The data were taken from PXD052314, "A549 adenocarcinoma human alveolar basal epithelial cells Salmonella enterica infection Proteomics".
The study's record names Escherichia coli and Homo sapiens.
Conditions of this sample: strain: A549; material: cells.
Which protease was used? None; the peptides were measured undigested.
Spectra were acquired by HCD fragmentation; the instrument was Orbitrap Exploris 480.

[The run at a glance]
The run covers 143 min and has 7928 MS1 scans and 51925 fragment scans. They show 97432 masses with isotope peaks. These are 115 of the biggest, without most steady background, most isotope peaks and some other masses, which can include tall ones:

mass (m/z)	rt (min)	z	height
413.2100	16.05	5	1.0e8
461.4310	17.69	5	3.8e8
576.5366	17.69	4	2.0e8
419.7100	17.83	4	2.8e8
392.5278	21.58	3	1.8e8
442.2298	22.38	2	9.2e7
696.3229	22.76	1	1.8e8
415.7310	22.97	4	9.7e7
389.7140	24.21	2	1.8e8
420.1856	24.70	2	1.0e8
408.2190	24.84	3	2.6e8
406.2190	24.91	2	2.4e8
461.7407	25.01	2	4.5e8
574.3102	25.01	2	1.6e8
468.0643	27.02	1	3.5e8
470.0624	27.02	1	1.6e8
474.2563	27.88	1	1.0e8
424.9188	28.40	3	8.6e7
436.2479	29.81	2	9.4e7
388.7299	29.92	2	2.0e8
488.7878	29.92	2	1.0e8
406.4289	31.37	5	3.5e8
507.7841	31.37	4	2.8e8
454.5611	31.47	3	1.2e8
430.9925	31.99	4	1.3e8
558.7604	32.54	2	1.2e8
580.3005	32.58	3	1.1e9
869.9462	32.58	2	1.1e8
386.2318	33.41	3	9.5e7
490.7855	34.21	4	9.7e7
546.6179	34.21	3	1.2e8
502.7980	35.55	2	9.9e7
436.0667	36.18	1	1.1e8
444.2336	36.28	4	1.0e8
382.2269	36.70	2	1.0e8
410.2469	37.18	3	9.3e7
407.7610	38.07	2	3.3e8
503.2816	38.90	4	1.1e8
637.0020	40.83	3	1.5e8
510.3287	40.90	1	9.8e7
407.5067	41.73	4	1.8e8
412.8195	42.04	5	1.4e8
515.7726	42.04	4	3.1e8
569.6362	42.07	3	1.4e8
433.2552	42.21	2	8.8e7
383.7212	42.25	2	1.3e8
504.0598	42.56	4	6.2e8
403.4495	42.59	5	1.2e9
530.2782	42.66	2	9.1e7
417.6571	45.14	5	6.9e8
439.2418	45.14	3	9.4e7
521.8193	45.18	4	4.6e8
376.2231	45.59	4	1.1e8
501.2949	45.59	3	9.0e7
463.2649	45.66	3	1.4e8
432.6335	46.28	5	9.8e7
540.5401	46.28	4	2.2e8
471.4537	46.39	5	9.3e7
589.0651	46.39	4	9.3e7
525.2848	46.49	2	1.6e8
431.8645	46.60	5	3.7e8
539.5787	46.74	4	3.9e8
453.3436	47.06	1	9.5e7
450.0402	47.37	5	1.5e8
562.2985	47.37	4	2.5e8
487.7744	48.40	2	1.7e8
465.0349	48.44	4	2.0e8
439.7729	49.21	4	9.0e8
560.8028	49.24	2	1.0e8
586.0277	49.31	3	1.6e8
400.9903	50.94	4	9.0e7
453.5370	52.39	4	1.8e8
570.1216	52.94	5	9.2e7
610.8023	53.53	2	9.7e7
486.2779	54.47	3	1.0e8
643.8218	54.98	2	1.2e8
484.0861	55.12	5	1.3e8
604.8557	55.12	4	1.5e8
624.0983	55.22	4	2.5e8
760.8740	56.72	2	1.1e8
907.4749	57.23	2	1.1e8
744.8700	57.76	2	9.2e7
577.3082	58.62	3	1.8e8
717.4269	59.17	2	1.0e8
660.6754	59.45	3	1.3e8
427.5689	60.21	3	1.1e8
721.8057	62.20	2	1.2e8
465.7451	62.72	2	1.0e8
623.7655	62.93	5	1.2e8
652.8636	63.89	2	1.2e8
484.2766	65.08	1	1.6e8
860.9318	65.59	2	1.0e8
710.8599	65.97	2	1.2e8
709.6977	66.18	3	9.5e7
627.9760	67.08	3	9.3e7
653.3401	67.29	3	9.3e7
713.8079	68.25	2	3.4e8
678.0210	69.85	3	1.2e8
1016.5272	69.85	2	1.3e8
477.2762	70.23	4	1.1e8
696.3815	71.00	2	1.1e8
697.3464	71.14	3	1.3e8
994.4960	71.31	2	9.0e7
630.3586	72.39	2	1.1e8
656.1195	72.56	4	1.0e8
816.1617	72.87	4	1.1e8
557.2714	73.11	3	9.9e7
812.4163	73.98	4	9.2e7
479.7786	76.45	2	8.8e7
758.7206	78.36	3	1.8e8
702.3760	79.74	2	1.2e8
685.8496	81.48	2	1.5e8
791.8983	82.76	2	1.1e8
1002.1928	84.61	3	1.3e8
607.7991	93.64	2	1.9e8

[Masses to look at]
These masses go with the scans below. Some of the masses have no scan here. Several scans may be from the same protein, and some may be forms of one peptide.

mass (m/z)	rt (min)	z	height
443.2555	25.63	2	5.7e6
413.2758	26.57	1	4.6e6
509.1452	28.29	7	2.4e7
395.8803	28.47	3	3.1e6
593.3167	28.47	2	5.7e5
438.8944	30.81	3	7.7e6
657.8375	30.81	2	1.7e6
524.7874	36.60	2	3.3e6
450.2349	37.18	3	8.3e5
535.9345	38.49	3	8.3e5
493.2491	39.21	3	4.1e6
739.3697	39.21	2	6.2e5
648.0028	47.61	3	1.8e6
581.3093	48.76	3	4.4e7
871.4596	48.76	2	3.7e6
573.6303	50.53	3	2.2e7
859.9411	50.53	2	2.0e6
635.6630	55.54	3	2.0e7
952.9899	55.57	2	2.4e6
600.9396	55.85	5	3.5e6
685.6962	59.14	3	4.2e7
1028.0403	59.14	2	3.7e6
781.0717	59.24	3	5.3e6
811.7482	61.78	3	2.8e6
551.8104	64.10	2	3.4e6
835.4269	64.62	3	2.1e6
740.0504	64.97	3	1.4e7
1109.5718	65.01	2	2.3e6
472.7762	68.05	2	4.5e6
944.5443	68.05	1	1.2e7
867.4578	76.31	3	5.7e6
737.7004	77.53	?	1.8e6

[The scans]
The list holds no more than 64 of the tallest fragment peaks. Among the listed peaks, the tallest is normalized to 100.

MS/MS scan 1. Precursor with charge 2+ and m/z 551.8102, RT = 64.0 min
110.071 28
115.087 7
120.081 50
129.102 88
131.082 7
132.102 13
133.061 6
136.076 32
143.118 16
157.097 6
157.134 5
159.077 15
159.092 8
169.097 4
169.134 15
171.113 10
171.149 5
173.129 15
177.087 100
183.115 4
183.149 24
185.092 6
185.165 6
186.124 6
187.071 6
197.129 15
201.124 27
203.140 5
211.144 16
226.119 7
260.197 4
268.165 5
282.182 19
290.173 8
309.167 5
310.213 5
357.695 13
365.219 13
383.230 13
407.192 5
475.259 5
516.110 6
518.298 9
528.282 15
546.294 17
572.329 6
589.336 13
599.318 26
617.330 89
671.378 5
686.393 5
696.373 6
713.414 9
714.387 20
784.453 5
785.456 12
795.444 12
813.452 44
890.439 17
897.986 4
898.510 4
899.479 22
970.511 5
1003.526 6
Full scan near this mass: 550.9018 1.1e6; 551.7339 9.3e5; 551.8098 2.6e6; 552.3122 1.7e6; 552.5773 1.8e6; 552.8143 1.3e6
Candidate peptides:
1. PLATYAPVISA	99%
Marked peaks:
- 136.076: imm. Y
- 159.077: y_2-H2O
- 169.097: AP internal
- 169.134: PV-CO internal
- 173.129: IS-CO internal
- 177.087: y_2
- 183.115: IS-H2O internal
- 183.149: a_2
- 197.129: PV internal
- 201.124: IS internal
- 211.144: b_2
- 268.165: APV internal
- 282.182: b_3
- 290.173: y_3
- 310.213: PVI internal
- 365.219: b_4-H2O
- 383.230: b_4
- 407.192: ATYA internal
- 518.298: a_5
- 528.282: b_5-H2O
- 546.294: b_5
- 589.336: a_6
- 599.318: b_6-H2O
- 617.330: b_6
- 686.393: a_7
- 696.373: b_7-H2O
- 714.387: b_7
- 785.456: a_8
- 795.444: b_8-H2O
- 813.452: b_8

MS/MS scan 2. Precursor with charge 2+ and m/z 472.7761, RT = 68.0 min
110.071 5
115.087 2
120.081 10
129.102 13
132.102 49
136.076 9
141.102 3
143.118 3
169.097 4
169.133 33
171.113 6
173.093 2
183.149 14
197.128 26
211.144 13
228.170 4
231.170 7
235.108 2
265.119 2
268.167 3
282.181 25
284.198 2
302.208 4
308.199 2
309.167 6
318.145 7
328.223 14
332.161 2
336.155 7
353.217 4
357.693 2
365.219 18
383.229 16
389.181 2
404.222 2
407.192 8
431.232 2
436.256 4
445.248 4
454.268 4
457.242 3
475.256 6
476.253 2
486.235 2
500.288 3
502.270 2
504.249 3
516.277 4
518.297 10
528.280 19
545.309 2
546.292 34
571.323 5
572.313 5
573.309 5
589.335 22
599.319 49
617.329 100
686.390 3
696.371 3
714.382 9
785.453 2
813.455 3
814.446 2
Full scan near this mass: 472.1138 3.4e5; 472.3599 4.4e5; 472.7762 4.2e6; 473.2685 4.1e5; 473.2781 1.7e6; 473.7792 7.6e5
Compared with scan 1, the neutral mass is about 158.07 Da lighter. Recurring here: that scan's b_2, b_3, b_4, b_5, b_6, b_7 and b_8. Shifted by that mass: that scan's y_3 to 132.102 (y_1 here).
Candidate peptides:
1. PLATYAPVI	99%
Marked peaks:
- 132.102: y_1
- 136.076: imm. Y
- 141.102: AP-CO internal
- 169.097: AP internal
- 169.133: PV-CO internal
- 173.093: AT internal
- 183.149: a_2
- 197.128: PV internal
- 211.144: b_2
- 231.170: y_2
- 235.108: YA internal
- 265.119: TY internal
- 268.167: APV internal
- 282.181: b_3
- 318.145: ATY-H2O internal
- 328.223: y_3
- 332.161: YAP internal
- 336.155: ATY internal
- 365.219: b_4-H2O
- 383.229: b_4
- 407.192: ATYA internal
- 431.232: YAPV internal
- 518.297: a_5
- 528.280: b_5-H2O
- 546.292: b_5
- 589.335: a_6
- 599.319: b_6-H2O
- 617.329: b_6
- 686.390: a_7
- 696.371: b_7-H2O
- 714.382: b_7
- 785.453: a_8
- 813.455: b_8

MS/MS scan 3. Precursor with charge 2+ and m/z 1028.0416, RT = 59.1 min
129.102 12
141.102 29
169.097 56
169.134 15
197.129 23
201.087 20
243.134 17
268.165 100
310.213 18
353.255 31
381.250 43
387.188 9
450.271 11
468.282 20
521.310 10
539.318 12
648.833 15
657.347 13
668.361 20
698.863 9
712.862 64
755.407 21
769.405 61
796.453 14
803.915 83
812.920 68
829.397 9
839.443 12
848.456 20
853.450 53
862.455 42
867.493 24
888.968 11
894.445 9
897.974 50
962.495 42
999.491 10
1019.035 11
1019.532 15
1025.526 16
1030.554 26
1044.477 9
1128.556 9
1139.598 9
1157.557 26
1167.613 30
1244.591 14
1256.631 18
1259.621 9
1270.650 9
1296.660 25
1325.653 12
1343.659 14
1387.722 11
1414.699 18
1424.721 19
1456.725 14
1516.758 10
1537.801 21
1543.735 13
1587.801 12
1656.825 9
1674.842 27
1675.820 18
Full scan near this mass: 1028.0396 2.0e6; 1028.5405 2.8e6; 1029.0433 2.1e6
Candidate peptides:
1. APVISAEKAYHEQLSVAEI	99%
Marked peaks:
- 141.102: a_2
- 169.097: b_2
- 169.134: PV-CO internal
- 197.129: PV internal
- 201.087: AE internal
- 243.134: y_2-H2O
- 268.165: b_3
- 310.213: PVI internal
- 353.255: a_4
- 381.250: b_4
- 387.188: SVAE internal
- 450.271: b_5-H2O
- 468.282: b_5
- 521.310: b_6-H2O
- 539.318: b_6
- 648.833: b_12^2
- 668.361: b_7
- 712.862: b_13^2
- 769.405: b_14^2
- 796.453: b_8
- 803.915: b_15-H2O^2
- 812.920: b_15^2
- 853.450: b_16-H2O^2
- 862.455: b_16^2
- 867.493: b_9
- 888.968: b_17-H2O^2
- 897.974: b_17^2
- 962.495: b_18^2
- 1019.035: p-H2O^2
- 1019.532: p-NH3^2
- 1025.526: y_9
- 1030.554: b_10
- 1167.613: b_11
- 1259.621: y_11
- 1296.660: b_12
- 1387.722: y_12
- 1424.721: b_13
- 1516.758: y_13
- 1537.801: b_14
- 1587.801: y_14
- 1656.825: y_15-H2O
- 1674.842: y_15

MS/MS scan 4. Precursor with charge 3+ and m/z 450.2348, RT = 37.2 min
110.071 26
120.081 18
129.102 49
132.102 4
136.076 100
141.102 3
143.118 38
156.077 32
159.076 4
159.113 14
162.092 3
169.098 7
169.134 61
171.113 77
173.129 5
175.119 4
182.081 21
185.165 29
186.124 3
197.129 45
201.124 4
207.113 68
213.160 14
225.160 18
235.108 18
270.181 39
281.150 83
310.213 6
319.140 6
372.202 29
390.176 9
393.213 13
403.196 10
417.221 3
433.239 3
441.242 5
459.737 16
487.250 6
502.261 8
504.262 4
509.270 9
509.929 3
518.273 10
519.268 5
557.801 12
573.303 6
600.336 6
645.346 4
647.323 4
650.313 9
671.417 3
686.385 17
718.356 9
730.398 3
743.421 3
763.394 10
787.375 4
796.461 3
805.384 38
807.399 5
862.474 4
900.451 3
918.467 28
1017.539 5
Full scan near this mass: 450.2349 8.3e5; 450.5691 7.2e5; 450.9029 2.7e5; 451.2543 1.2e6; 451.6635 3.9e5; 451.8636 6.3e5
Candidate peptides:
1. YAPVISAEKAYH	99%
Marked peaks:
- 110.071: imm. H
- 136.076: imm. Y
- 156.077: y_1
- 207.113: a_2
- 235.108: b_2
- 310.213: PVI internal
- 319.140: y_2
- 372.202: y_10^3
- 390.176: y_3
- 403.196: y_7^2
- 459.737: y_8^2
- 509.270: y_9^2
- 518.273: y_4
- 557.801: y_10^2
- 647.323: y_5
- 718.356: y_6
- 787.375: y_7-H2O
- 805.384: y_7
- 900.451: y_8-H2O
- 918.467: y_8
- 1017.539: y_9

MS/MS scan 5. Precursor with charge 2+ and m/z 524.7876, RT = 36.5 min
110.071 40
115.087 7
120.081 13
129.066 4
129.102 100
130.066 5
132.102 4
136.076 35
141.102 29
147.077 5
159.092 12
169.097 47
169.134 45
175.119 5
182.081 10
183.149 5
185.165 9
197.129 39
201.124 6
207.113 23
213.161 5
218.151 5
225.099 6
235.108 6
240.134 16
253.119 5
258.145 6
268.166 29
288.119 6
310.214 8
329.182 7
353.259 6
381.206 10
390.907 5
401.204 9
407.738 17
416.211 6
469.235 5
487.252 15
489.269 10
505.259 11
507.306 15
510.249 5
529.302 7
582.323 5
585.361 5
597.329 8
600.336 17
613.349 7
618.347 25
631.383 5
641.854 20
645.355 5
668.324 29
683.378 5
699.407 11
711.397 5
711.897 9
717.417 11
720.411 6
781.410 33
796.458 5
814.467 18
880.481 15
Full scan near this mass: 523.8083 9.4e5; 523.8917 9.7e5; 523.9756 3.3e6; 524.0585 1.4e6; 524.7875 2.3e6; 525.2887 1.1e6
Compared with scan 3, the neutral mass is about 1006.51 Da lighter. The peaks in common include scan 3's b_2, b_3 and b_8. Moved by the same mass: scan 3's y_11 to 253.119 (y_2 here), y_15 to 668.324 (y_6 here).
Candidate peptides:
1. APVISAEKAY	99%
Marked peaks:
- 136.076: imm. Y
- 141.102: a_2
- 169.097: b_2
- 182.081: y_1
- 235.108: y_2-H2O
- 253.119: y_2
- 268.166: b_3
- 288.119: SAE internal
- 310.214: PVI internal
- 329.182: AEK internal
- 401.204: ISAE internal
- 489.269: y_9^2
- 597.329: PVISAE internal
- 668.324: y_6
- 781.410: y_7
- 796.458: b_8
- 880.481: y_8

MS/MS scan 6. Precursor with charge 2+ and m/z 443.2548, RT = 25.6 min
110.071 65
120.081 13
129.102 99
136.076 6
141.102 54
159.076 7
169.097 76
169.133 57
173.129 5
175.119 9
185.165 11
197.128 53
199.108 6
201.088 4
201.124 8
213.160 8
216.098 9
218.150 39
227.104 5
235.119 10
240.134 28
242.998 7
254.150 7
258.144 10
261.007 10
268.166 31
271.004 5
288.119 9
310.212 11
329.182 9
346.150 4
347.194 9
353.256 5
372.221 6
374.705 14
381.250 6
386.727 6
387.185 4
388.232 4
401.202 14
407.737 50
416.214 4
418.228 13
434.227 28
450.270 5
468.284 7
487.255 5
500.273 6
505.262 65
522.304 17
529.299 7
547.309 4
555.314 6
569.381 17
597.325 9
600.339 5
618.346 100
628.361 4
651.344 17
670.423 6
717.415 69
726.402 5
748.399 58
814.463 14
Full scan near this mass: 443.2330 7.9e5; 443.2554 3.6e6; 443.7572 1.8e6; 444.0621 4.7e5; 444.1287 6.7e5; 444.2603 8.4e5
Compared with scan 5, the neutral mass is about 163.07 Da lighter. Shared peaks include scan 5's b_2 and b_3. Moved by the same mass, divided by the ion's charge: that scan's y_6 to 505.262 (y_5 here), y_7 to 618.346 (y_6 here), y_8 to 717.415 (y_7 here), y_9^2 to 407.737 (y_8^2 here).
Candidate peptides:
1. APVISAEKA	99%
Marked peaks:
- 141.102: a_2
- 159.076: SA internal
- 169.097: b_2
- 169.133: PV-CO internal
- 185.165: VI-CO internal
- 197.128: PV internal
- 201.088: AE internal
- 201.124: y_2-NH3
- 213.160: VI internal
- 218.150: y_2
- 240.134: EK-H2O internal
- 258.144: EK internal
- 268.166: b_3
- 288.119: SAE internal
- 310.212: PVI internal
- 329.182: y_3-H2O
- 347.194: y_3
- 353.256: a_4
- 381.250: b_4
- 401.202: y_4-NH3
- 407.737: y_8^2
- 416.214: SAEK internal
- 418.228: y_4
- 450.270: b_5-H2O
- 468.284: b_5
- 487.255: y_5-H2O
- 505.262: y_5
- 597.325: PVISAE internal
- 600.339: y_6-H2O
- 618.346: y_6
- 717.415: y_7
- 814.463: y_8

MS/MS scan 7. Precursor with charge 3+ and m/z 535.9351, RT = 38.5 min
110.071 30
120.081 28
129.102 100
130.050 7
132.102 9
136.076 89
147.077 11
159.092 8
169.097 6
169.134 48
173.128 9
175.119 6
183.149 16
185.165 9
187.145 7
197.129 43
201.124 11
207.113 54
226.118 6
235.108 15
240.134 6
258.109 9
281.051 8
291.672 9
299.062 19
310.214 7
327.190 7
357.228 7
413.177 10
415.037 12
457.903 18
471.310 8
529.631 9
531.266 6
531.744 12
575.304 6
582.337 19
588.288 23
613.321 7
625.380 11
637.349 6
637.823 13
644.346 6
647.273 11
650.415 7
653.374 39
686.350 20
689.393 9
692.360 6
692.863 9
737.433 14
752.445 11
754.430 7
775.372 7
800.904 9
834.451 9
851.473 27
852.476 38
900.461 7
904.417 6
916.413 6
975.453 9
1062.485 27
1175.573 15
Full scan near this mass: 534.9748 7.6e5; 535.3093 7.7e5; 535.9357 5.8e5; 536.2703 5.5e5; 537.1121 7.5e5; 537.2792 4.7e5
Compared with scan 4, this peptide measures about 257.10 Da heavier. Shared peaks include scan 4's b_2. Moved by the same mass: scan 4's y_1 to 413.177 (y_3 here), y_3 to 647.273 (y_5 here), y_4 to 775.372 (y_6 here), y_5 to 904.417 (y_7 here), y_6 to 975.453 (y_8 here).
Candidate peptides:
1. YAPVISAEKAYHEQ	99%
Marked peaks:
- 110.071: imm. H
- 130.050: y_1-NH3
- 136.076: imm. Y
- 147.077: y_1
- 207.113: a_2
- 235.108: b_2
- 258.109: y_2-H2O
- 310.214: PVI internal
- 413.177: y_3
- 457.903: y_12^3
- 531.744: y_9^2
- 588.288: y_10^2
- 637.823: y_11^2
- 647.273: y_5
- 686.350: y_12^2
- 775.372: y_6
- 904.417: y_7
- 975.453: y_8
- 1062.485: y_9
- 1175.573: y_10
Likely interfering peptide: RLSPQAVNSIAKRY (3+, m/z 534.98): b_3 357.228, b_5 582.337, b_6 653.374, y_6 737.433, b_7 752.445, y_7 851.473

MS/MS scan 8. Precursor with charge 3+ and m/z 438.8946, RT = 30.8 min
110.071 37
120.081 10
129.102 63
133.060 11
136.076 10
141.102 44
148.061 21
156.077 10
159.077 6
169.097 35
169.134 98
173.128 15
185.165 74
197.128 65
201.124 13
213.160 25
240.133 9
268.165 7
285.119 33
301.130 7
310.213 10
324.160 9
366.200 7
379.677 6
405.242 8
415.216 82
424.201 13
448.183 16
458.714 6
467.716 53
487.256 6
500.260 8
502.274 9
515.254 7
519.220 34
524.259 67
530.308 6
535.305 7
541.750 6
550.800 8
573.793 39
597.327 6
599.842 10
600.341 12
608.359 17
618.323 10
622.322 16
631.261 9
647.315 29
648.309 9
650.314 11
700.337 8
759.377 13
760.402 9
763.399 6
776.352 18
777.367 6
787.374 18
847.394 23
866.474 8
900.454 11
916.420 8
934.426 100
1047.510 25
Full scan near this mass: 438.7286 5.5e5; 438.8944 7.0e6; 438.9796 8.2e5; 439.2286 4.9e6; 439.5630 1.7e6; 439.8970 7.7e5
Compared with scan 5, the neutral mass is about 266.10 Da heavier. The peaks in common include scan 5's b_2 and b_3. Moved by the same mass, divided by the ion's charge: that scan's y_1 to 448.183 (y_3 here), y_2 to 519.220 (y_4 here), y_6 to 934.426 (y_8 here), y_7 to 1047.510 (y_9 here), y_9^2 to 622.322 (y_11^2 here).
Candidate peptides:
1. APVISAEKAYHE	99%
Marked peaks:
- 110.071: imm. H
- 136.076: imm. Y
- 141.102: a_2
- 148.061: y_1
- 159.077: SA internal
- 169.097: b_2
- 169.134: PV-CO internal
- 173.128: IS-CO internal
- 185.165: VI-CO internal
- 197.128: PV internal
- 201.124: IS internal
- 213.160: VI internal
- 268.165: b_3
- 285.119: y_2
- 301.130: YH internal
- 310.213: PVI internal
- 324.160: y_5^2
- 379.677: y_6-H2O^2
- 415.216: y_11^3
- 424.201: y_7^2
- 448.183: y_3
- 458.714: y_8-H2O^2
- 467.716: y_8^2
- 500.260: KAYH internal
- 515.254: y_9-H2O^2
- 519.220: y_4
- 524.259: y_9^2
- 573.793: y_10^2
- 597.327: PVISAE internal
- 622.322: y_11^2
- 647.315: y_5
- 776.352: y_6
- 847.394: y_7
- 916.420: y_8-H2O
- 934.426: y_8
- 1047.510: y_9

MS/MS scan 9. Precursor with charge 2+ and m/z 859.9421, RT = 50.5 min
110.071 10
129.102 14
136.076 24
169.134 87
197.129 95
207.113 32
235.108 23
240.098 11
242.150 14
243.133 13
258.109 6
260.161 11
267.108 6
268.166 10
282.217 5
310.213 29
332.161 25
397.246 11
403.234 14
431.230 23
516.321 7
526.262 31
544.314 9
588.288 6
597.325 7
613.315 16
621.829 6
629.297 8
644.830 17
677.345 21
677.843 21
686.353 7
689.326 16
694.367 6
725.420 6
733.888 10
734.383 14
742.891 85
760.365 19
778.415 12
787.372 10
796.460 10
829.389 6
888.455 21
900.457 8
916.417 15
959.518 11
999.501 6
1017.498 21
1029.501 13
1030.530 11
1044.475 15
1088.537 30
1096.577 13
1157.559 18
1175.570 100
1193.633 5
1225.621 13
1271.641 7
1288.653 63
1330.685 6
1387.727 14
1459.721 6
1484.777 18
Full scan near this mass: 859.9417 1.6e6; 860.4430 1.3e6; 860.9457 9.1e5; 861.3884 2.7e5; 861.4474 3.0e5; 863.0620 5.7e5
Compared with scan 7, the neutral mass is about 113.09 Da heavier. Recurring here: scan 7's b_2. Moved by the same mass: that scan's y_1 to 260.161 (y_2 here), y_3 to 526.262 (y_4 here), y_5 to 760.365 (y_6 here), y_6 to 888.455 (y_7 here), y_7 to 1017.498 (y_8 here).
Candidate peptides:
1. YAPVISAEKAYHEQL	99%
Marked peaks:
- 110.071: imm. H
- 136.076: imm. Y
- 169.134: PV-CO internal
- 197.129: PV internal
- 207.113: a_2
- 235.108: b_2
- 240.098: EQ-H2O internal
- 242.150: y_2-H2O
- 243.133: y_2-NH3
- 258.109: EQ internal
- 260.161: y_2
- 267.108: HE internal
- 268.166: APV internal
- 310.213: PVI internal
- 332.161: b_3
- 397.246: PVIS internal
- 403.234: a_4
- 431.230: b_4
- 516.321: a_5
- 526.262: y_4
- 544.314: b_5
- 588.288: y_10^2
- 597.325: PVISAE internal
- 644.830: y_11^2
- 689.326: y_5
- 694.367: y_12^2
- 733.888: y_13-H2O^2
- 734.383: y_13-NH3^2
- 742.891: y_13^2
- 760.365: y_6
- 778.415: y_14^2
- 888.455: y_7
- 959.518: b_9
- 1017.498: y_8
- 1088.537: y_9
- 1157.559: y_10-H2O
- 1175.570: y_10
- 1288.653: y_11
- 1330.685: b_12
- 1387.727: y_12
- 1459.721: b_13
- 1484.777: y_13

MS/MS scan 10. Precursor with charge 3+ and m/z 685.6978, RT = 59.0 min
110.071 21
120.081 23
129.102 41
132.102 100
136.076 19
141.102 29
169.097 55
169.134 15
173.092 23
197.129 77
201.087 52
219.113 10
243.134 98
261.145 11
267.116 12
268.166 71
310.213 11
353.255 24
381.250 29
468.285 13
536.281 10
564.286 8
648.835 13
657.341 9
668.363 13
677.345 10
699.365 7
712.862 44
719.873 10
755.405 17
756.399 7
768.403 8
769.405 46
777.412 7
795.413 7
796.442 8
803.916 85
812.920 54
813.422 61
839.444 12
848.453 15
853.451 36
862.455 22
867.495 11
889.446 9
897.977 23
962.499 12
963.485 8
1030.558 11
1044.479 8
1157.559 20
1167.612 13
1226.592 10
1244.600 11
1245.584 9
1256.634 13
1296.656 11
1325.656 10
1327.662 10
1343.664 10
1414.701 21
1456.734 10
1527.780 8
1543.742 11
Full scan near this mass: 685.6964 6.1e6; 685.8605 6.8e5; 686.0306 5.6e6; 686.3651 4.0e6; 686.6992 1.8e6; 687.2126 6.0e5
Same neutral mass as scan 3, in a different charge state and at about the same time. Recurring here: that scan's b_12, b_12^2, b_13^2, b_14^2, b_15^2, b_16^2, b_17^2 and b_18^2.
Candidate peptides:
1. APVISAEKAYHEQLSVAEI	99%
Marked peaks:
- 110.071: imm. H
- 132.102: y_1
- 136.076: imm. Y
- 141.102: a_2
- 169.097: b_2
- 169.134: PV-CO internal
- 173.092: AE-CO internal
- 197.129: PV internal
- 201.087: AE internal
- 243.134: y_2-H2O
- 261.145: y_2
- 268.166: b_3
- 310.213: PVI internal
- 353.255: a_4
- 381.250: b_4
- 468.285: b_5
- 648.835: b_12^2
- 668.363: b_7
- 712.862: b_13^2
- 769.405: b_14^2
- 803.916: b_15-H2O^2
- 812.920: b_15^2
- 813.422: b_15^2 13C
- 853.451: b_16-H2O^2
- 862.455: b_16^2
- 867.495: b_9
- 897.977: b_17^2
- 962.499: b_18^2
- 1030.558: b_10
- 1167.612: b_11
- 1296.656: b_12

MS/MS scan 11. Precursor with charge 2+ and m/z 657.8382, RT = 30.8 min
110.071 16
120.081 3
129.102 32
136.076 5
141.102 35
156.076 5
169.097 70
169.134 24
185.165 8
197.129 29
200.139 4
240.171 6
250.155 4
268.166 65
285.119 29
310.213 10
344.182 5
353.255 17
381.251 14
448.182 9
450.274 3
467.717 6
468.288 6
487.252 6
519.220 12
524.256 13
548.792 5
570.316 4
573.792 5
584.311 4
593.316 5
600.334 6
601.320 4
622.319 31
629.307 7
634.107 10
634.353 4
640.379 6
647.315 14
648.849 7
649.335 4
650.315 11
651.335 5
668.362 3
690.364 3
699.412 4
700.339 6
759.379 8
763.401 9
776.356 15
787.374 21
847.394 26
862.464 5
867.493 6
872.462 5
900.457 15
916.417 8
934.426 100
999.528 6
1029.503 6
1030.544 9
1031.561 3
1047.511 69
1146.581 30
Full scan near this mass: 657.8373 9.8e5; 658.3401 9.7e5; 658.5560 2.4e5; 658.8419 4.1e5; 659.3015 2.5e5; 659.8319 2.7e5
Same neutral mass as scan 8, at another charge and at about the same time. Shared peaks include scan 8's y_6, y_7, y_8, y_8^2, y_9, y_9^2, y_10^2 and y_11^2.
Candidate peptides:
1. APVISAEKAYHE	99%
Marked peaks:
- 110.071: imm. H
- 136.076: imm. Y
- 141.102: a_2
- 169.097: b_2
- 169.134: PV-CO internal
- 197.129: PV internal
- 200.139: KA internal
- 240.171: a_3
- 250.155: b_3-H2O
- 268.166: b_3
- 285.119: y_2
- 310.213: PVI internal
- 353.255: a_4
- 381.251: b_4
- 448.182: y_3
- 450.274: b_5-H2O
- 467.717: y_8^2
- 519.220: y_4
- 524.256: y_9^2
- 573.792: y_10^2
- 584.311: b_11^2
- 622.319: y_11^2
- 629.307: y_5-H2O
- 647.315: y_5
- 668.362: b_7
- 776.356: y_6
- 847.394: y_7
- 867.493: b_9
- 916.417: y_8-H2O
- 934.426: y_8
- 1029.503: y_9-H2O
- 1047.511: y_9
- 1146.581: y_10

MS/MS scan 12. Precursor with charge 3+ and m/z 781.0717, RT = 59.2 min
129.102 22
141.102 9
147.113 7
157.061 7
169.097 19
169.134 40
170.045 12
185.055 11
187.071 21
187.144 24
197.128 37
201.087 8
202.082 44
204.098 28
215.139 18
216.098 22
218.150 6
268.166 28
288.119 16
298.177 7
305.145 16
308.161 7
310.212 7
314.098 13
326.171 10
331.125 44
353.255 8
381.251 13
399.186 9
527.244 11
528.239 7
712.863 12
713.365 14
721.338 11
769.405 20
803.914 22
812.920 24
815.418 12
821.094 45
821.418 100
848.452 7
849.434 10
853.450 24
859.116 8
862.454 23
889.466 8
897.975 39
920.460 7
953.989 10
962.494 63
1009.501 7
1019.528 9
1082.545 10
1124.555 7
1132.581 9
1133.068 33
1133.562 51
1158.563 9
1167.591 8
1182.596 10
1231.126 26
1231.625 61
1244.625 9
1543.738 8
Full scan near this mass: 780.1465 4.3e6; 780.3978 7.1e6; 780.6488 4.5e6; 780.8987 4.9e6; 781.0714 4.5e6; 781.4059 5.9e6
Compared with scan 10, this peptide measures about 286.12 Da heavier. Recurring here: scan 10's b_3, b_4, b_13^2, b_14^2, b_15^2, b_16^2, b_17^2 and b_18^2.
Candidate peptides:
1. APVISAEKAYHEQLSVAEITNA	99%
Marked peaks:
- 141.102: a_2
- 169.097: b_2
- 187.071: y_2-NH3
- 204.098: y_2
- 268.166: b_3
- 288.119: y_3-NH3
- 305.145: y_3
- 310.212: PVI internal
- 353.255: a_4
- 381.251: b_4
- 712.863: b_13^2
- 713.365: b_13^2 13C
- 769.405: b_14^2
- 803.914: b_15-H2O^2
- 812.920: b_15^2
- 853.450: b_16-H2O^2
- 862.454: b_16^2
- 889.466: b_17-NH3^2
- 897.975: b_17^2
- 953.989: b_18-NH3^2
- 962.494: b_18^2

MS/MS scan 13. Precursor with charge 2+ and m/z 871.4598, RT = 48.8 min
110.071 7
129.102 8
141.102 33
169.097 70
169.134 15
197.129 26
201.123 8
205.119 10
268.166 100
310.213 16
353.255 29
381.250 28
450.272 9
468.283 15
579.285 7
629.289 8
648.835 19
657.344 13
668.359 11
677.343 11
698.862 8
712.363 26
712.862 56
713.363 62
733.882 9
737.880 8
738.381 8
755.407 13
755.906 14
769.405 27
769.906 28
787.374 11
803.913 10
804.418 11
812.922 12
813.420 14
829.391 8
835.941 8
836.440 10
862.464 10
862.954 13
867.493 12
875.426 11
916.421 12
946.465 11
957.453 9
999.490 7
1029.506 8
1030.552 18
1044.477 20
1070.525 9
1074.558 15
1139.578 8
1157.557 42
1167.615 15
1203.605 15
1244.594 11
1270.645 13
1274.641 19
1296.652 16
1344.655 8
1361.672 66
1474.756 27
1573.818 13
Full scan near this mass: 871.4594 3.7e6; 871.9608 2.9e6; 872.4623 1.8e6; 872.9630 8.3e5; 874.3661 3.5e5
Compared with scan 3, this peptide measures about 313.16 Da lighter. Shared peaks include scan 3's b_9, b_10, b_11, b_12, b_12^2, b_13^2, b_14^2 and b_15^2. Shifted by that mass: that scan's y_9 to 712.363 (y_6 here), y_11 to 946.465 (y_8 here), y_12 to 1074.558 (y_9 here), y_13 to 1203.605 (y_10 here), y_14 to 1274.641 (y_11 here).
Candidate peptides:
1. APVISAEKAYHEQLSV	99%
Marked peaks:
- 110.071: imm. H
- 141.102: a_2
- 169.097: b_2
- 169.134: PV-CO internal
- 197.129: PV internal
- 201.123: IS internal
- 205.119: y_2
- 268.166: b_3
- 310.213: PVI internal
- 353.255: a_4
- 381.250: b_4
- 450.272: b_5-H2O
- 468.283: b_5
- 648.835: b_12^2
- 668.359: b_7
- 712.363: y_6
- 712.862: b_13^2
- 713.363: b_13^2 13C
- 737.880: y_13^2
- 738.381: y_13^2 13C
- 769.405: b_14^2
- 769.906: b_14^2 13C
- 803.913: b_15-H2O^2
- 804.418: b_15-H2O^2 13C
- 812.922: b_15^2
- 813.420: b_15^2 13C
- 835.941: y_15^2
- 836.440: y_15^2 13C
- 862.954: p-NH3^2
- 867.493: b_9
- 875.426: y_7
- 946.465: y_8
- 1030.552: b_10
- 1074.558: y_9
- 1167.615: b_11
- 1203.605: y_10
- 1274.641: y_11
- 1296.652: b_12
- 1344.655: y_12-NH3
- 1361.672: y_12
- 1474.756: y_13
- 1573.818: y_14

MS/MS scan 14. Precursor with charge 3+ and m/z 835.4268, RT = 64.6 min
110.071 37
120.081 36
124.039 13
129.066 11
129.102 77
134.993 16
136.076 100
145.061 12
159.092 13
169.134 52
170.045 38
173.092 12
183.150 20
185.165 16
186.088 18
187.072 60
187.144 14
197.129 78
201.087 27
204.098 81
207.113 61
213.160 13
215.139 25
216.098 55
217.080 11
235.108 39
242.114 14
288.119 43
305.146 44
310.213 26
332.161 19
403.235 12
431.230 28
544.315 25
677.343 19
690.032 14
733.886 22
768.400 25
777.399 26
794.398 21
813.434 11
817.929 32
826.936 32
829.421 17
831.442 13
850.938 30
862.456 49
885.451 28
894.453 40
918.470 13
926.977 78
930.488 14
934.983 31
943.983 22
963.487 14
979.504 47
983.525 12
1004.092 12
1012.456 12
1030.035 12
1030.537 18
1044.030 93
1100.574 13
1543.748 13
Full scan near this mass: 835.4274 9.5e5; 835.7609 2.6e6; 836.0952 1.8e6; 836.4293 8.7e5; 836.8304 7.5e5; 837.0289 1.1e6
Compared with scan 12, the neutral mass is about 163.07 Da heavier. The peaks in common include scan 12's y_2 and y_3. Moved by the same mass, divided by the ion's charge: scan 12's b_2 to 332.161 (b_3 here), b_3 to 431.230 (b_4 here), b_4 to 544.315 (b_5 here), b_13^2 to 794.398 (b_14^2 here), b_14^2 to 850.938 (b_15^2 here).
Candidate peptides:
1. YAPVISAEKAYHEQLSVAEITNA	99%
Marked peaks:
- 110.071: imm. H
- 136.076: imm. Y
- 169.134: PV-CO internal
- 173.092: AE-CO internal
- 185.165: VI-CO internal
- 186.088: y_2-H2O
- 187.072: y_2-NH3
- 187.144: IT-CO internal
- 197.129: PV internal
- 201.087: AE internal
- 204.098: y_2
- 207.113: a_2
- 213.160: VI internal
- 215.139: IT internal
- 216.098: TN internal
- 235.108: b_2
- 288.119: y_3-NH3
- 305.146: y_3
- 310.213: PVI internal
- 332.161: b_3
- 403.235: a_4
- 431.230: b_4
- 544.315: b_5
- 794.398: b_14^2
- 829.421: p-H2O^3
- 850.938: b_15^2
- 885.451: b_16-H2O^2
- 894.453: b_16^2
- 934.983: b_17-H2O^2
- 943.983: b_17^2
- 979.504: b_18^2
- 1044.030: b_19^2
- 1100.574: b_20^2

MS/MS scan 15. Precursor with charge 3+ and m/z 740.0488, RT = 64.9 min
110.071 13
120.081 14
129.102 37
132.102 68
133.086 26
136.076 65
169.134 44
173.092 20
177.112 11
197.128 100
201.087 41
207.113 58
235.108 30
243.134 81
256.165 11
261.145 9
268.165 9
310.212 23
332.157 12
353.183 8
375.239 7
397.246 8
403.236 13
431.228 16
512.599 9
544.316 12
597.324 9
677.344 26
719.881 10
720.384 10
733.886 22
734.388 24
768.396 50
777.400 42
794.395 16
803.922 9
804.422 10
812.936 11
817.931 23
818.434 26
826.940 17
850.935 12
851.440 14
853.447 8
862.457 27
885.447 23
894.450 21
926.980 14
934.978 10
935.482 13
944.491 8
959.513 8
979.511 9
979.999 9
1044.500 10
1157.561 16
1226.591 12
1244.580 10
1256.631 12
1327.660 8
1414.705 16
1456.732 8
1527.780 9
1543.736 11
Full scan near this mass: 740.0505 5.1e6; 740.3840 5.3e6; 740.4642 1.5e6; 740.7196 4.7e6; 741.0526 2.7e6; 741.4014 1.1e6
Against scan 10, the neutral mass is about 163.05 Da heavier. Shared peaks include that scan's y_1 and y_2. Moved by the same mass, divided by the ion's charge: that scan's b_2 to 332.157 (b_3 here), b_3 to 431.228 (b_4 here), b_4 to 544.316 (b_5 here), b_13^2 to 794.395 (b_14^2 here), b_14^2 to 850.935 (b_15^2 here).
Candidate peptides:
1. YAPVISAEKAYHEQLSVAEI	99%
Marked peaks:
- 110.071: imm. H
- 132.102: y_1
- 136.076: imm. Y
- 207.113: a_2
- 235.108: b_2
- 243.134: y_2-H2O
- 261.145: y_2
- 268.165: APV internal
- 310.212: PVI internal
- 332.157: b_3
- 397.246: PVIS internal
- 403.236: a_4
- 431.228: b_4
- 544.316: b_5
- 597.324: PVISAE internal
- 794.395: b_14^2
- 850.935: b_15^2
- 851.440: b_15^2 13C
- 885.447: b_16-H2O^2
- 894.450: b_16^2
- 934.978: b_17-H2O^2
- 935.482: b_17-NH3^2
- 959.513: b_9
- 979.511: b_18^2

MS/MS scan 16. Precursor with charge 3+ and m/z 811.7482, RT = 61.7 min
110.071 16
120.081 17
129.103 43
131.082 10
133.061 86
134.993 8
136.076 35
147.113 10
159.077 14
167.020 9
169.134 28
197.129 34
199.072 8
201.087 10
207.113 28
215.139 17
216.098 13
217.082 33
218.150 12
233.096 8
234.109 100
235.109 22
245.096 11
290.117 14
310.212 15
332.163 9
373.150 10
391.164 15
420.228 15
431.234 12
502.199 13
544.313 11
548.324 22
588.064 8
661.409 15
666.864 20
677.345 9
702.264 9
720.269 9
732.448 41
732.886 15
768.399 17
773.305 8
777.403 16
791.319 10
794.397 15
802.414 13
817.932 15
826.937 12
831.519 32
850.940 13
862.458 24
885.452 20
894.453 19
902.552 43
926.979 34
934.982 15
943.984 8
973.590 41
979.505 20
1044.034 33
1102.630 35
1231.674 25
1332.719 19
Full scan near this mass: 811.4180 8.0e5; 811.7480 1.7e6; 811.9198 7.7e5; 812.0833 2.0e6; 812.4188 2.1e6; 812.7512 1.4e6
Relative to scan 14, the neutral mass is about 71.04 Da lighter. Recurring here: scan 14's b_4, b_5, b_14^2, b_15^2, b_16^2, b_17^2, b_18^2 and b_19^2. Moved by the same mass: scan 14's y_2 to 133.061 (y_1 here), y_3 to 234.109 (y_2 here).
Candidate peptides:
1. YAPVISAEKAYHEQLSVAEITN	99%
Marked peaks:
- 110.071: imm. H
- 133.061: y_1
- 136.076: imm. Y
- 207.113: a_2
- 216.098: y_2-H2O
- 217.082: y_2-NH3
- 234.109: y_2
- 235.109: b_2
- 310.212: PVI internal
- 332.163: b_3
- 431.234: b_4
- 544.313: b_5
- 794.397: b_14^2
- 850.940: b_15^2
- 885.452: b_16-H2O^2
- 894.453: b_16^2
- 934.982: b_17-H2O^2
- 943.984: b_17^2
- 979.505: b_18^2
- 1044.034: b_19^2

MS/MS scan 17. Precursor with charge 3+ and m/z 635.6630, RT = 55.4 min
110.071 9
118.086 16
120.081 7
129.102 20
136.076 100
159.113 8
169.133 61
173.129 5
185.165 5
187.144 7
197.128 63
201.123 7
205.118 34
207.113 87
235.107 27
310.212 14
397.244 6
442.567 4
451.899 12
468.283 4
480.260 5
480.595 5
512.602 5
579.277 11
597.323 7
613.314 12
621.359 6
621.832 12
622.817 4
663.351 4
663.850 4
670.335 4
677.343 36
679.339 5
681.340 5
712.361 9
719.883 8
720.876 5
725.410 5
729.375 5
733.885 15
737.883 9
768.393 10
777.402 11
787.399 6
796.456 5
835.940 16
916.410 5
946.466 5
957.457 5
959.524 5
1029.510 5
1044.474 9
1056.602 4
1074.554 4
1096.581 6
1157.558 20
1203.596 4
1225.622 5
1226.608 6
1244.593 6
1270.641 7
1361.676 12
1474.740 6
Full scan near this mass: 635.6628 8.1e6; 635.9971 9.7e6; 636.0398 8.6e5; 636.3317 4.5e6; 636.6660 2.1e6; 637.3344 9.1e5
Against scan 13, the neutral mass is about 163.06 Da heavier. Recurring here: scan 13's y_6, y_8, y_9, y_10, y_12, y_13, y_13^2 and y_15^2.
Candidate peptides:
1. YAPVISAEKAYHEQLSV	99%
Marked peaks:
- 110.071: imm. H
- 118.086: y_1
- 136.076: imm. Y
- 169.133: PV-CO internal
- 173.129: IS-CO internal
- 197.128: PV internal
- 201.123: IS internal
- 205.118: y_2
- 207.113: a_2
- 235.107: b_2
- 310.212: PVI internal
- 397.244: PVIS internal
- 468.283: PVISA internal
- 480.260: b_9^2
- 597.323: b_11^2
- 681.340: y_12^2
- 712.361: y_6
- 729.375: y_13-NH3^2
- 737.883: y_13^2
- 787.399: y_14^2
- 835.940: y_15^2
- 946.466: y_8
- 959.524: b_9
- 1074.554: y_9
- 1203.596: y_10
- 1361.676: y_12
- 1474.740: y_13

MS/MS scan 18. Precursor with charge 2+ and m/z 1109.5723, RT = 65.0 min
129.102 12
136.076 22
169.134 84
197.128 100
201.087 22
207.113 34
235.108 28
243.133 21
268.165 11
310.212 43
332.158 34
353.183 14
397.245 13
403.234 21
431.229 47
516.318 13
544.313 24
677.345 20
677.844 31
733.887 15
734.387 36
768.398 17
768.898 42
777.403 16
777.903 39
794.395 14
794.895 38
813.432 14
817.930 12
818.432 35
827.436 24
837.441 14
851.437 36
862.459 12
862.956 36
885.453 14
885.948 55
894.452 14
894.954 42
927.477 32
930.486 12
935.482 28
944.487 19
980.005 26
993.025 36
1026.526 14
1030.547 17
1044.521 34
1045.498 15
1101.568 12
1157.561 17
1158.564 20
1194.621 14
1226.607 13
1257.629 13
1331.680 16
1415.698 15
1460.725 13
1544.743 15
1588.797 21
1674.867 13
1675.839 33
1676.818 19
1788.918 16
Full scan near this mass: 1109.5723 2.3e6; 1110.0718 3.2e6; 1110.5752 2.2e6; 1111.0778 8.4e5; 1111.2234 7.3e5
The same neutral mass as scan 15, in a different charge state and at about the same time. The peaks in common include scan 15's b_2, b_3, b_4, b_5, b_14^2 and b_16^2.
Candidate peptides:
1. YAPVISAEKAYHEQLSVAEI	90%
Marked peaks:
- 136.076: imm. Y
- 207.113: a_2
- 235.108: b_2
- 243.133: y_2-H2O
- 268.165: APV internal
- 310.212: PVI internal
- 332.158: b_3
- 397.245: PVIS internal
- 403.234: a_4
- 431.229: b_4
- 516.318: a_5
- 544.313: b_5
- 794.395: b_14^2
- 885.453: b_16-H2O^2
- 894.452: b_16^2
- 1030.547: b_10

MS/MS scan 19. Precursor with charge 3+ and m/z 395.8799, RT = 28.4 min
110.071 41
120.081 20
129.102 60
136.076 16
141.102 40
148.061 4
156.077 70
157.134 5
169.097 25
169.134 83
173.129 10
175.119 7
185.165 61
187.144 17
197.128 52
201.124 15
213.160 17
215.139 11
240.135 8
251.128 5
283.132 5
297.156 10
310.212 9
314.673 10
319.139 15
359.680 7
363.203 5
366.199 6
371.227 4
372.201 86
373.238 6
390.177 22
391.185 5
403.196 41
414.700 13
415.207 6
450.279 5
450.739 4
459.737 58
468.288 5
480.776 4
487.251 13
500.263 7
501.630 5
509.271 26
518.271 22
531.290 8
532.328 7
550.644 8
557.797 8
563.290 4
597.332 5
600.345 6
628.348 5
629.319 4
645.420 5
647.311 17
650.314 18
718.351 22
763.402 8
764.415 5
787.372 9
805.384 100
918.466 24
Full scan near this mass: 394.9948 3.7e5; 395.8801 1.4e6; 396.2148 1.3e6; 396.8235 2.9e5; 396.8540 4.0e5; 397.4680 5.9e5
Relative to scan 11, this peptide measures about 129.04 Da lighter. Recurring here: that scan's b_2. Shifted by that mass: that scan's y_2 to 156.077 (y_1 here), y_3 to 319.139 (y_2 here), y_4 to 390.177 (y_3 here), y_5 to 518.271 (y_4 here), y_6 to 647.311 (y_5 here).
Candidate peptides:
1. APVISAEKAYH	99%
Marked peaks:
- 110.071: imm. H
- 136.076: imm. Y
- 141.102: a_2
- 156.077: y_1
- 169.097: b_2
- 169.134: PV-CO internal
- 173.129: IS-CO internal
- 185.165: VI-CO internal
- 197.128: PV internal
- 201.124: IS internal
- 213.160: VI internal
- 251.128: y_4-NH3^2
- 310.212: PVI internal
- 319.139: y_2
- 359.680: y_6^2
- 363.203: KAY internal
- 371.227: VISA internal
- 372.201: y_10^3
- 390.177: y_3
- 403.196: y_7^2
- 459.737: y_8^2
- 500.263: y_9-H2O^2
- 509.271: y_9^2
- 518.271: y_4
- 557.797: y_10^2
- 647.311: y_5
- 718.351: y_6
- 787.372: y_7-H2O
- 805.384: y_7
- 918.466: y_8

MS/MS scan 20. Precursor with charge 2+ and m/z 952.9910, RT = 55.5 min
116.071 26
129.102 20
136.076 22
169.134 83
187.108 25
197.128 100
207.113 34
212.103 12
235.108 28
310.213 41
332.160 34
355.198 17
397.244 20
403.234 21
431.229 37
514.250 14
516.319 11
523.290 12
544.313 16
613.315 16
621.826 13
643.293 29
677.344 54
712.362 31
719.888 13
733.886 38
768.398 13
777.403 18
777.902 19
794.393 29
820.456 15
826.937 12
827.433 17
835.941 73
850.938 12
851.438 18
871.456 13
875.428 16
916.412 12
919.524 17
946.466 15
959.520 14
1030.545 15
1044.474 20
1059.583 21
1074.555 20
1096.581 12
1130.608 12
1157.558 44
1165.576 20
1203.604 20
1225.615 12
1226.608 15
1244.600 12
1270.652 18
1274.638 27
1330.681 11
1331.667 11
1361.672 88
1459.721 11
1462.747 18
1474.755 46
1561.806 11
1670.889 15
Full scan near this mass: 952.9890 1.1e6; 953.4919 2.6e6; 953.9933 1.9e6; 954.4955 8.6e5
Same neutral mass as scan 17, at another charge and at about the same time. Shared peaks include scan 17's b_9, y_6, y_8, y_9, y_10, y_12, y_13 and y_15^2.
Candidate peptides:
1. YAPVISAEKAYHEQLSV	99%
Marked peaks:
- 136.076: imm. Y
- 169.134: PV-CO internal
- 187.108: y_2-H2O
- 197.128: PV internal
- 207.113: a_2
- 235.108: b_2
- 310.213: PVI internal
- 332.160: b_3
- 397.244: PVIS internal
- 403.234: a_4
- 431.229: b_4
- 516.319: a_5
- 544.313: b_5
- 712.362: y_6
- 794.393: b_14^2
- 826.937: y_15-H2O^2
- 827.433: y_15-NH3^2
- 835.941: y_15^2
- 850.938: b_15^2
- 851.438: b_15^2 13C
- 871.456: y_16^2
- 875.428: y_7
- 946.466: y_8
- 959.520: b_9
- 1074.555: y_9
- 1203.604: y_10
- 1274.638: y_11
- 1330.681: b_12
- 1361.672: y_12
- 1459.721: b_13
- 1474.755: y_13
- 1670.889: y_15

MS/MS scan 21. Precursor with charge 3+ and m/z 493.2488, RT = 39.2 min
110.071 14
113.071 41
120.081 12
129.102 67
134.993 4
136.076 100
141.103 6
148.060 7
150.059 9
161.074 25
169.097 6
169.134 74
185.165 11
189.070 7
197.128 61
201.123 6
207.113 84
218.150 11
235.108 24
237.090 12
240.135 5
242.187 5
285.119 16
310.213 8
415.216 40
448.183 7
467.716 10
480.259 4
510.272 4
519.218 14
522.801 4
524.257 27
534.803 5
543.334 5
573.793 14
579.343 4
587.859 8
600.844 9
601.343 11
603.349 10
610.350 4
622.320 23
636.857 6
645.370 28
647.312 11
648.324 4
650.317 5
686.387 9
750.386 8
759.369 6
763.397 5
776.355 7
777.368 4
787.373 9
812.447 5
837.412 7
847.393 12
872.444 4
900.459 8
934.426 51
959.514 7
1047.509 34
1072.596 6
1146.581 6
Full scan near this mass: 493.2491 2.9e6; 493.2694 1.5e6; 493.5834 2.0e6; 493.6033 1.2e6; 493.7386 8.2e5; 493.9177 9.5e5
Relative to scan 7, the neutral mass is about 128.06 Da lighter. Shared peaks include that scan's b_2. Shifted by that mass: scan 7's y_3 to 285.119 (y_2 here), y_5 to 519.218 (y_4 here), y_6 to 647.312 (y_5 here), y_7 to 776.355 (y_6 here), y_8 to 847.393 (y_7 here).
Candidate peptides:
1. YAPVISAEKAYHE	99%
Marked peaks:
- 110.071: imm. H
- 136.076: imm. Y
- 141.103: AP-CO internal
- 148.060: y_1
- 169.097: AP internal
- 169.134: PV-CO internal
- 197.128: PV internal
- 201.123: IS internal
- 207.113: a_2
- 235.108: b_2
- 285.119: y_2
- 310.213: PVI internal
- 415.216: y_11^3
- 448.183: y_3
- 467.716: y_8^2
- 480.259: b_9^2
- 519.218: y_4
- 524.257: y_9^2
- 573.793: y_10^2
- 622.320: y_11^2
- 647.312: y_5
- 776.355: y_6
- 847.393: y_7
- 934.426: y_8
- 959.514: b_9
- 1047.509: y_9
- 1146.581: y_10

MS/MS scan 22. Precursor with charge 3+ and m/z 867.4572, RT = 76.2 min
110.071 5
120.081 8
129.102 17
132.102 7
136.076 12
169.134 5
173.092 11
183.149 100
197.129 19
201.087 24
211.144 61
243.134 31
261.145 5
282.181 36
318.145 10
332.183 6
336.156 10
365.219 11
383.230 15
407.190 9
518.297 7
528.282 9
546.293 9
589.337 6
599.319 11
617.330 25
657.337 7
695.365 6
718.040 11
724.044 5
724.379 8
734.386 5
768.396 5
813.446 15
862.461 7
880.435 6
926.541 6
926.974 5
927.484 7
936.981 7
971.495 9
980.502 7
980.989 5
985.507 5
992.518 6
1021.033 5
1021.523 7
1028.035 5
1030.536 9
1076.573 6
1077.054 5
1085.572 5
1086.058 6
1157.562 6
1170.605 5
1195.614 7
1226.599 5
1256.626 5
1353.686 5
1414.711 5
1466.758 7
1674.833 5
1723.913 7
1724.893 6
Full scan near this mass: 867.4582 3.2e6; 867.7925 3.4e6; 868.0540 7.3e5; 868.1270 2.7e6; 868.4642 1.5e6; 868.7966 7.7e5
Against scan 18, this peptide measures about 382.22 Da heavier. Shifted by that mass, divided by the ion's charge: scan 18's b_2 to 617.330 (b_6 here), b_4 to 813.446 (b_8 here), b_5 to 926.541 (b_9 here), b_14^2 to 985.507 (b_18^2 here), b_16^2 to 1085.572 (b_20^2 here).
Candidate peptides:
1. PLATYAPVISAEKAYHEQLSVAEI	99%
Marked peaks:
- 110.071: imm. H
- 132.102: y_1
- 136.076: imm. Y
- 169.134: PV-CO internal
- 173.092: AT internal
- 183.149: a_2
- 197.129: PV internal
- 201.087: AE internal
- 211.144: b_2
- 243.134: y_2-H2O
- 261.145: y_2
- 282.181: b_3
- 318.145: ATY-H2O internal
- 332.183: y_3
- 336.156: ATY internal
- 365.219: b_4-H2O
- 383.230: b_4
- 407.190: ATYA internal
- 518.297: a_5
- 528.282: b_5-H2O
- 546.293: b_5
- 589.337: a_6
- 599.319: b_6-H2O
- 617.330: b_6
- 813.446: b_8
- 926.541: b_9
- 985.507: b_18^2
- 992.518: y_18^2
- 1028.035: y_19^2
- 1076.573: b_20-H2O^2
- 1077.054: b_20-NH3^2
- 1085.572: b_20^2
- 1170.605: b_22^2
- 1195.614: y_22^2
- 1674.833: y_15

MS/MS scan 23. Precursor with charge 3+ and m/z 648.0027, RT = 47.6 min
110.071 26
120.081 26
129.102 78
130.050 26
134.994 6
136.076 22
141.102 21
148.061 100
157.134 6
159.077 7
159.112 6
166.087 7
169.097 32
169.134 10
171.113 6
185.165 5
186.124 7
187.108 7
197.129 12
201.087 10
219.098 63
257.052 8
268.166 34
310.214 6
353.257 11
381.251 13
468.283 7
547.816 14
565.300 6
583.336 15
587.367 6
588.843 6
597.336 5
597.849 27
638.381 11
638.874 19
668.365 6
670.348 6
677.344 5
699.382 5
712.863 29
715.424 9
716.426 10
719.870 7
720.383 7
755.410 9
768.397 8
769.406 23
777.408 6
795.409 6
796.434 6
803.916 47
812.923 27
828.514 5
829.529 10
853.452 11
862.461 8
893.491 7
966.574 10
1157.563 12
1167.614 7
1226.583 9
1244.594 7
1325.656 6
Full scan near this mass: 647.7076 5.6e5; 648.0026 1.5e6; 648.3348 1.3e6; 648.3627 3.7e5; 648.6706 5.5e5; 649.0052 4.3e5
Compared with scan 3, the neutral mass is about 113.08 Da lighter. The peaks in common include that scan's b_4, b_5, b_7, b_11, b_13^2, b_14^2, b_15^2 and b_16^2.
Candidate peptides:
1. APVISAEKAYHEQLSVAE	99%
Marked peaks:
- 110.071: imm. H
- 130.050: y_1-H2O
- 136.076: imm. Y
- 141.102: a_2
- 148.061: y_1
- 159.077: SA internal
- 159.112: SV-CO internal
- 169.097: b_2
- 169.134: PV-CO internal
- 171.113: VA internal
- 187.108: SV internal
- 197.129: PV internal
- 201.087: y_2-H2O
- 219.098: y_2
- 268.166: b_3
- 310.214: PVI internal
- 353.257: a_4
- 381.251: b_4
- 468.283: b_5
- 668.365: b_7
- 712.863: b_13^2
- 769.406: b_14^2
- 803.916: b_15-H2O^2
- 812.923: b_15^2
- 853.452: b_16-H2O^2
- 862.461: b_16^2
- 1167.614: b_11

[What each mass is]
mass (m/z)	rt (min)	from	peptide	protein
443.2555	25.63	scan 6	APVISAEKA	TUBA1B (or a close relative)
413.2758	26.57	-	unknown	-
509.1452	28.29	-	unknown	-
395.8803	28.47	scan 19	APVISAEKAYH	TUBA1B (or a close relative)
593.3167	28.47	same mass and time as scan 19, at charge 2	APVISAEKAYH	TUBA1B (or a close relative)
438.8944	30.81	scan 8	APVISAEKAYHE	TUBA1B (or a close relative)
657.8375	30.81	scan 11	APVISAEKAYHE	TUBA1B (or a close relative)
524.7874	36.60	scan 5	APVISAEKAY	TUBA1B (or a close relative)
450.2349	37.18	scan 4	YAPVISAEKAYH	TUBA1B (or a close relative)
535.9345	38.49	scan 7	YAPVISAEKAYHEQ	TUBA1B (or a close relative)
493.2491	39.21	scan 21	YAPVISAEKAYHE	TUBA1B (or a close relative)
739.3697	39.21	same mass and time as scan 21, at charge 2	YAPVISAEKAYHE	TUBA1B (or a close relative)
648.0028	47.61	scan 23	APVISAEKAYHEQLSVAE	TUBA1B (or a close relative)
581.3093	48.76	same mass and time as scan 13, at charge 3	APVISAEKAYHEQLSV	TUBA1B (or a close relative)
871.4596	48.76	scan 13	APVISAEKAYHEQLSV	TUBA1B (or a close relative)
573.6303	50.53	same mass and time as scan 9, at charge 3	YAPVISAEKAYHEQL	TUBA1B (or a close relative)
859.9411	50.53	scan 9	YAPVISAEKAYHEQL	TUBA1B (or a close relative)
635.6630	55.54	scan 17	YAPVISAEKAYHEQLSV	TUBA1B (or a close relative)
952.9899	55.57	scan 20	YAPVISAEKAYHEQLSV	TUBA1B (or a close relative)
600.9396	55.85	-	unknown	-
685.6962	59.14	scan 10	APVISAEKAYHEQLSVAEI	TUBA1B (or a close relative)
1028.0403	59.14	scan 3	APVISAEKAYHEQLSVAEI	TUBA1B (or a close relative)
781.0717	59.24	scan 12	APVISAEKAYHEQLSVAEITNA	TUBA1B (or a close relative)
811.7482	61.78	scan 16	YAPVISAEKAYHEQLSVAEITN	TUBA1B (or a close relative)
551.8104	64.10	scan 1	PLATYAPVISA	TUBA1B (or a close relative)
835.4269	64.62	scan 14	YAPVISAEKAYHEQLSVAEITNA	TUBA1B (or a close relative)
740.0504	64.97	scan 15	YAPVISAEKAYHEQLSVAEI	TUBA1B (or a close relative)
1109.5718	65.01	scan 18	YAPVISAEKAYHEQLSVAEI	TUBA1B (or a close relative)
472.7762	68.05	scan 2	PLATYAPVI	TUBA1B (or a close relative)
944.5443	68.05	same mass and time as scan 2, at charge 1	PLATYAPVI	TUBA1B (or a close relative)
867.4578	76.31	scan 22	PLATYAPVISAEKAYHEQLSVAEI	TUBA1B (or a close relative)
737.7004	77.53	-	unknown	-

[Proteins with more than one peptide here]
- Scans 1, 2, 3, 4, 5, 6, 7, 8, 9, 10, 11, 12, 13, 14, 15, 16, 17, 18, 19, 20, 21, 22 and 23: 19 peptides of Tubulin alpha-1B chain (TUBA1B, P68363). These scans cover residues 268-294 of its 451 residues. Each could also come from a close relative.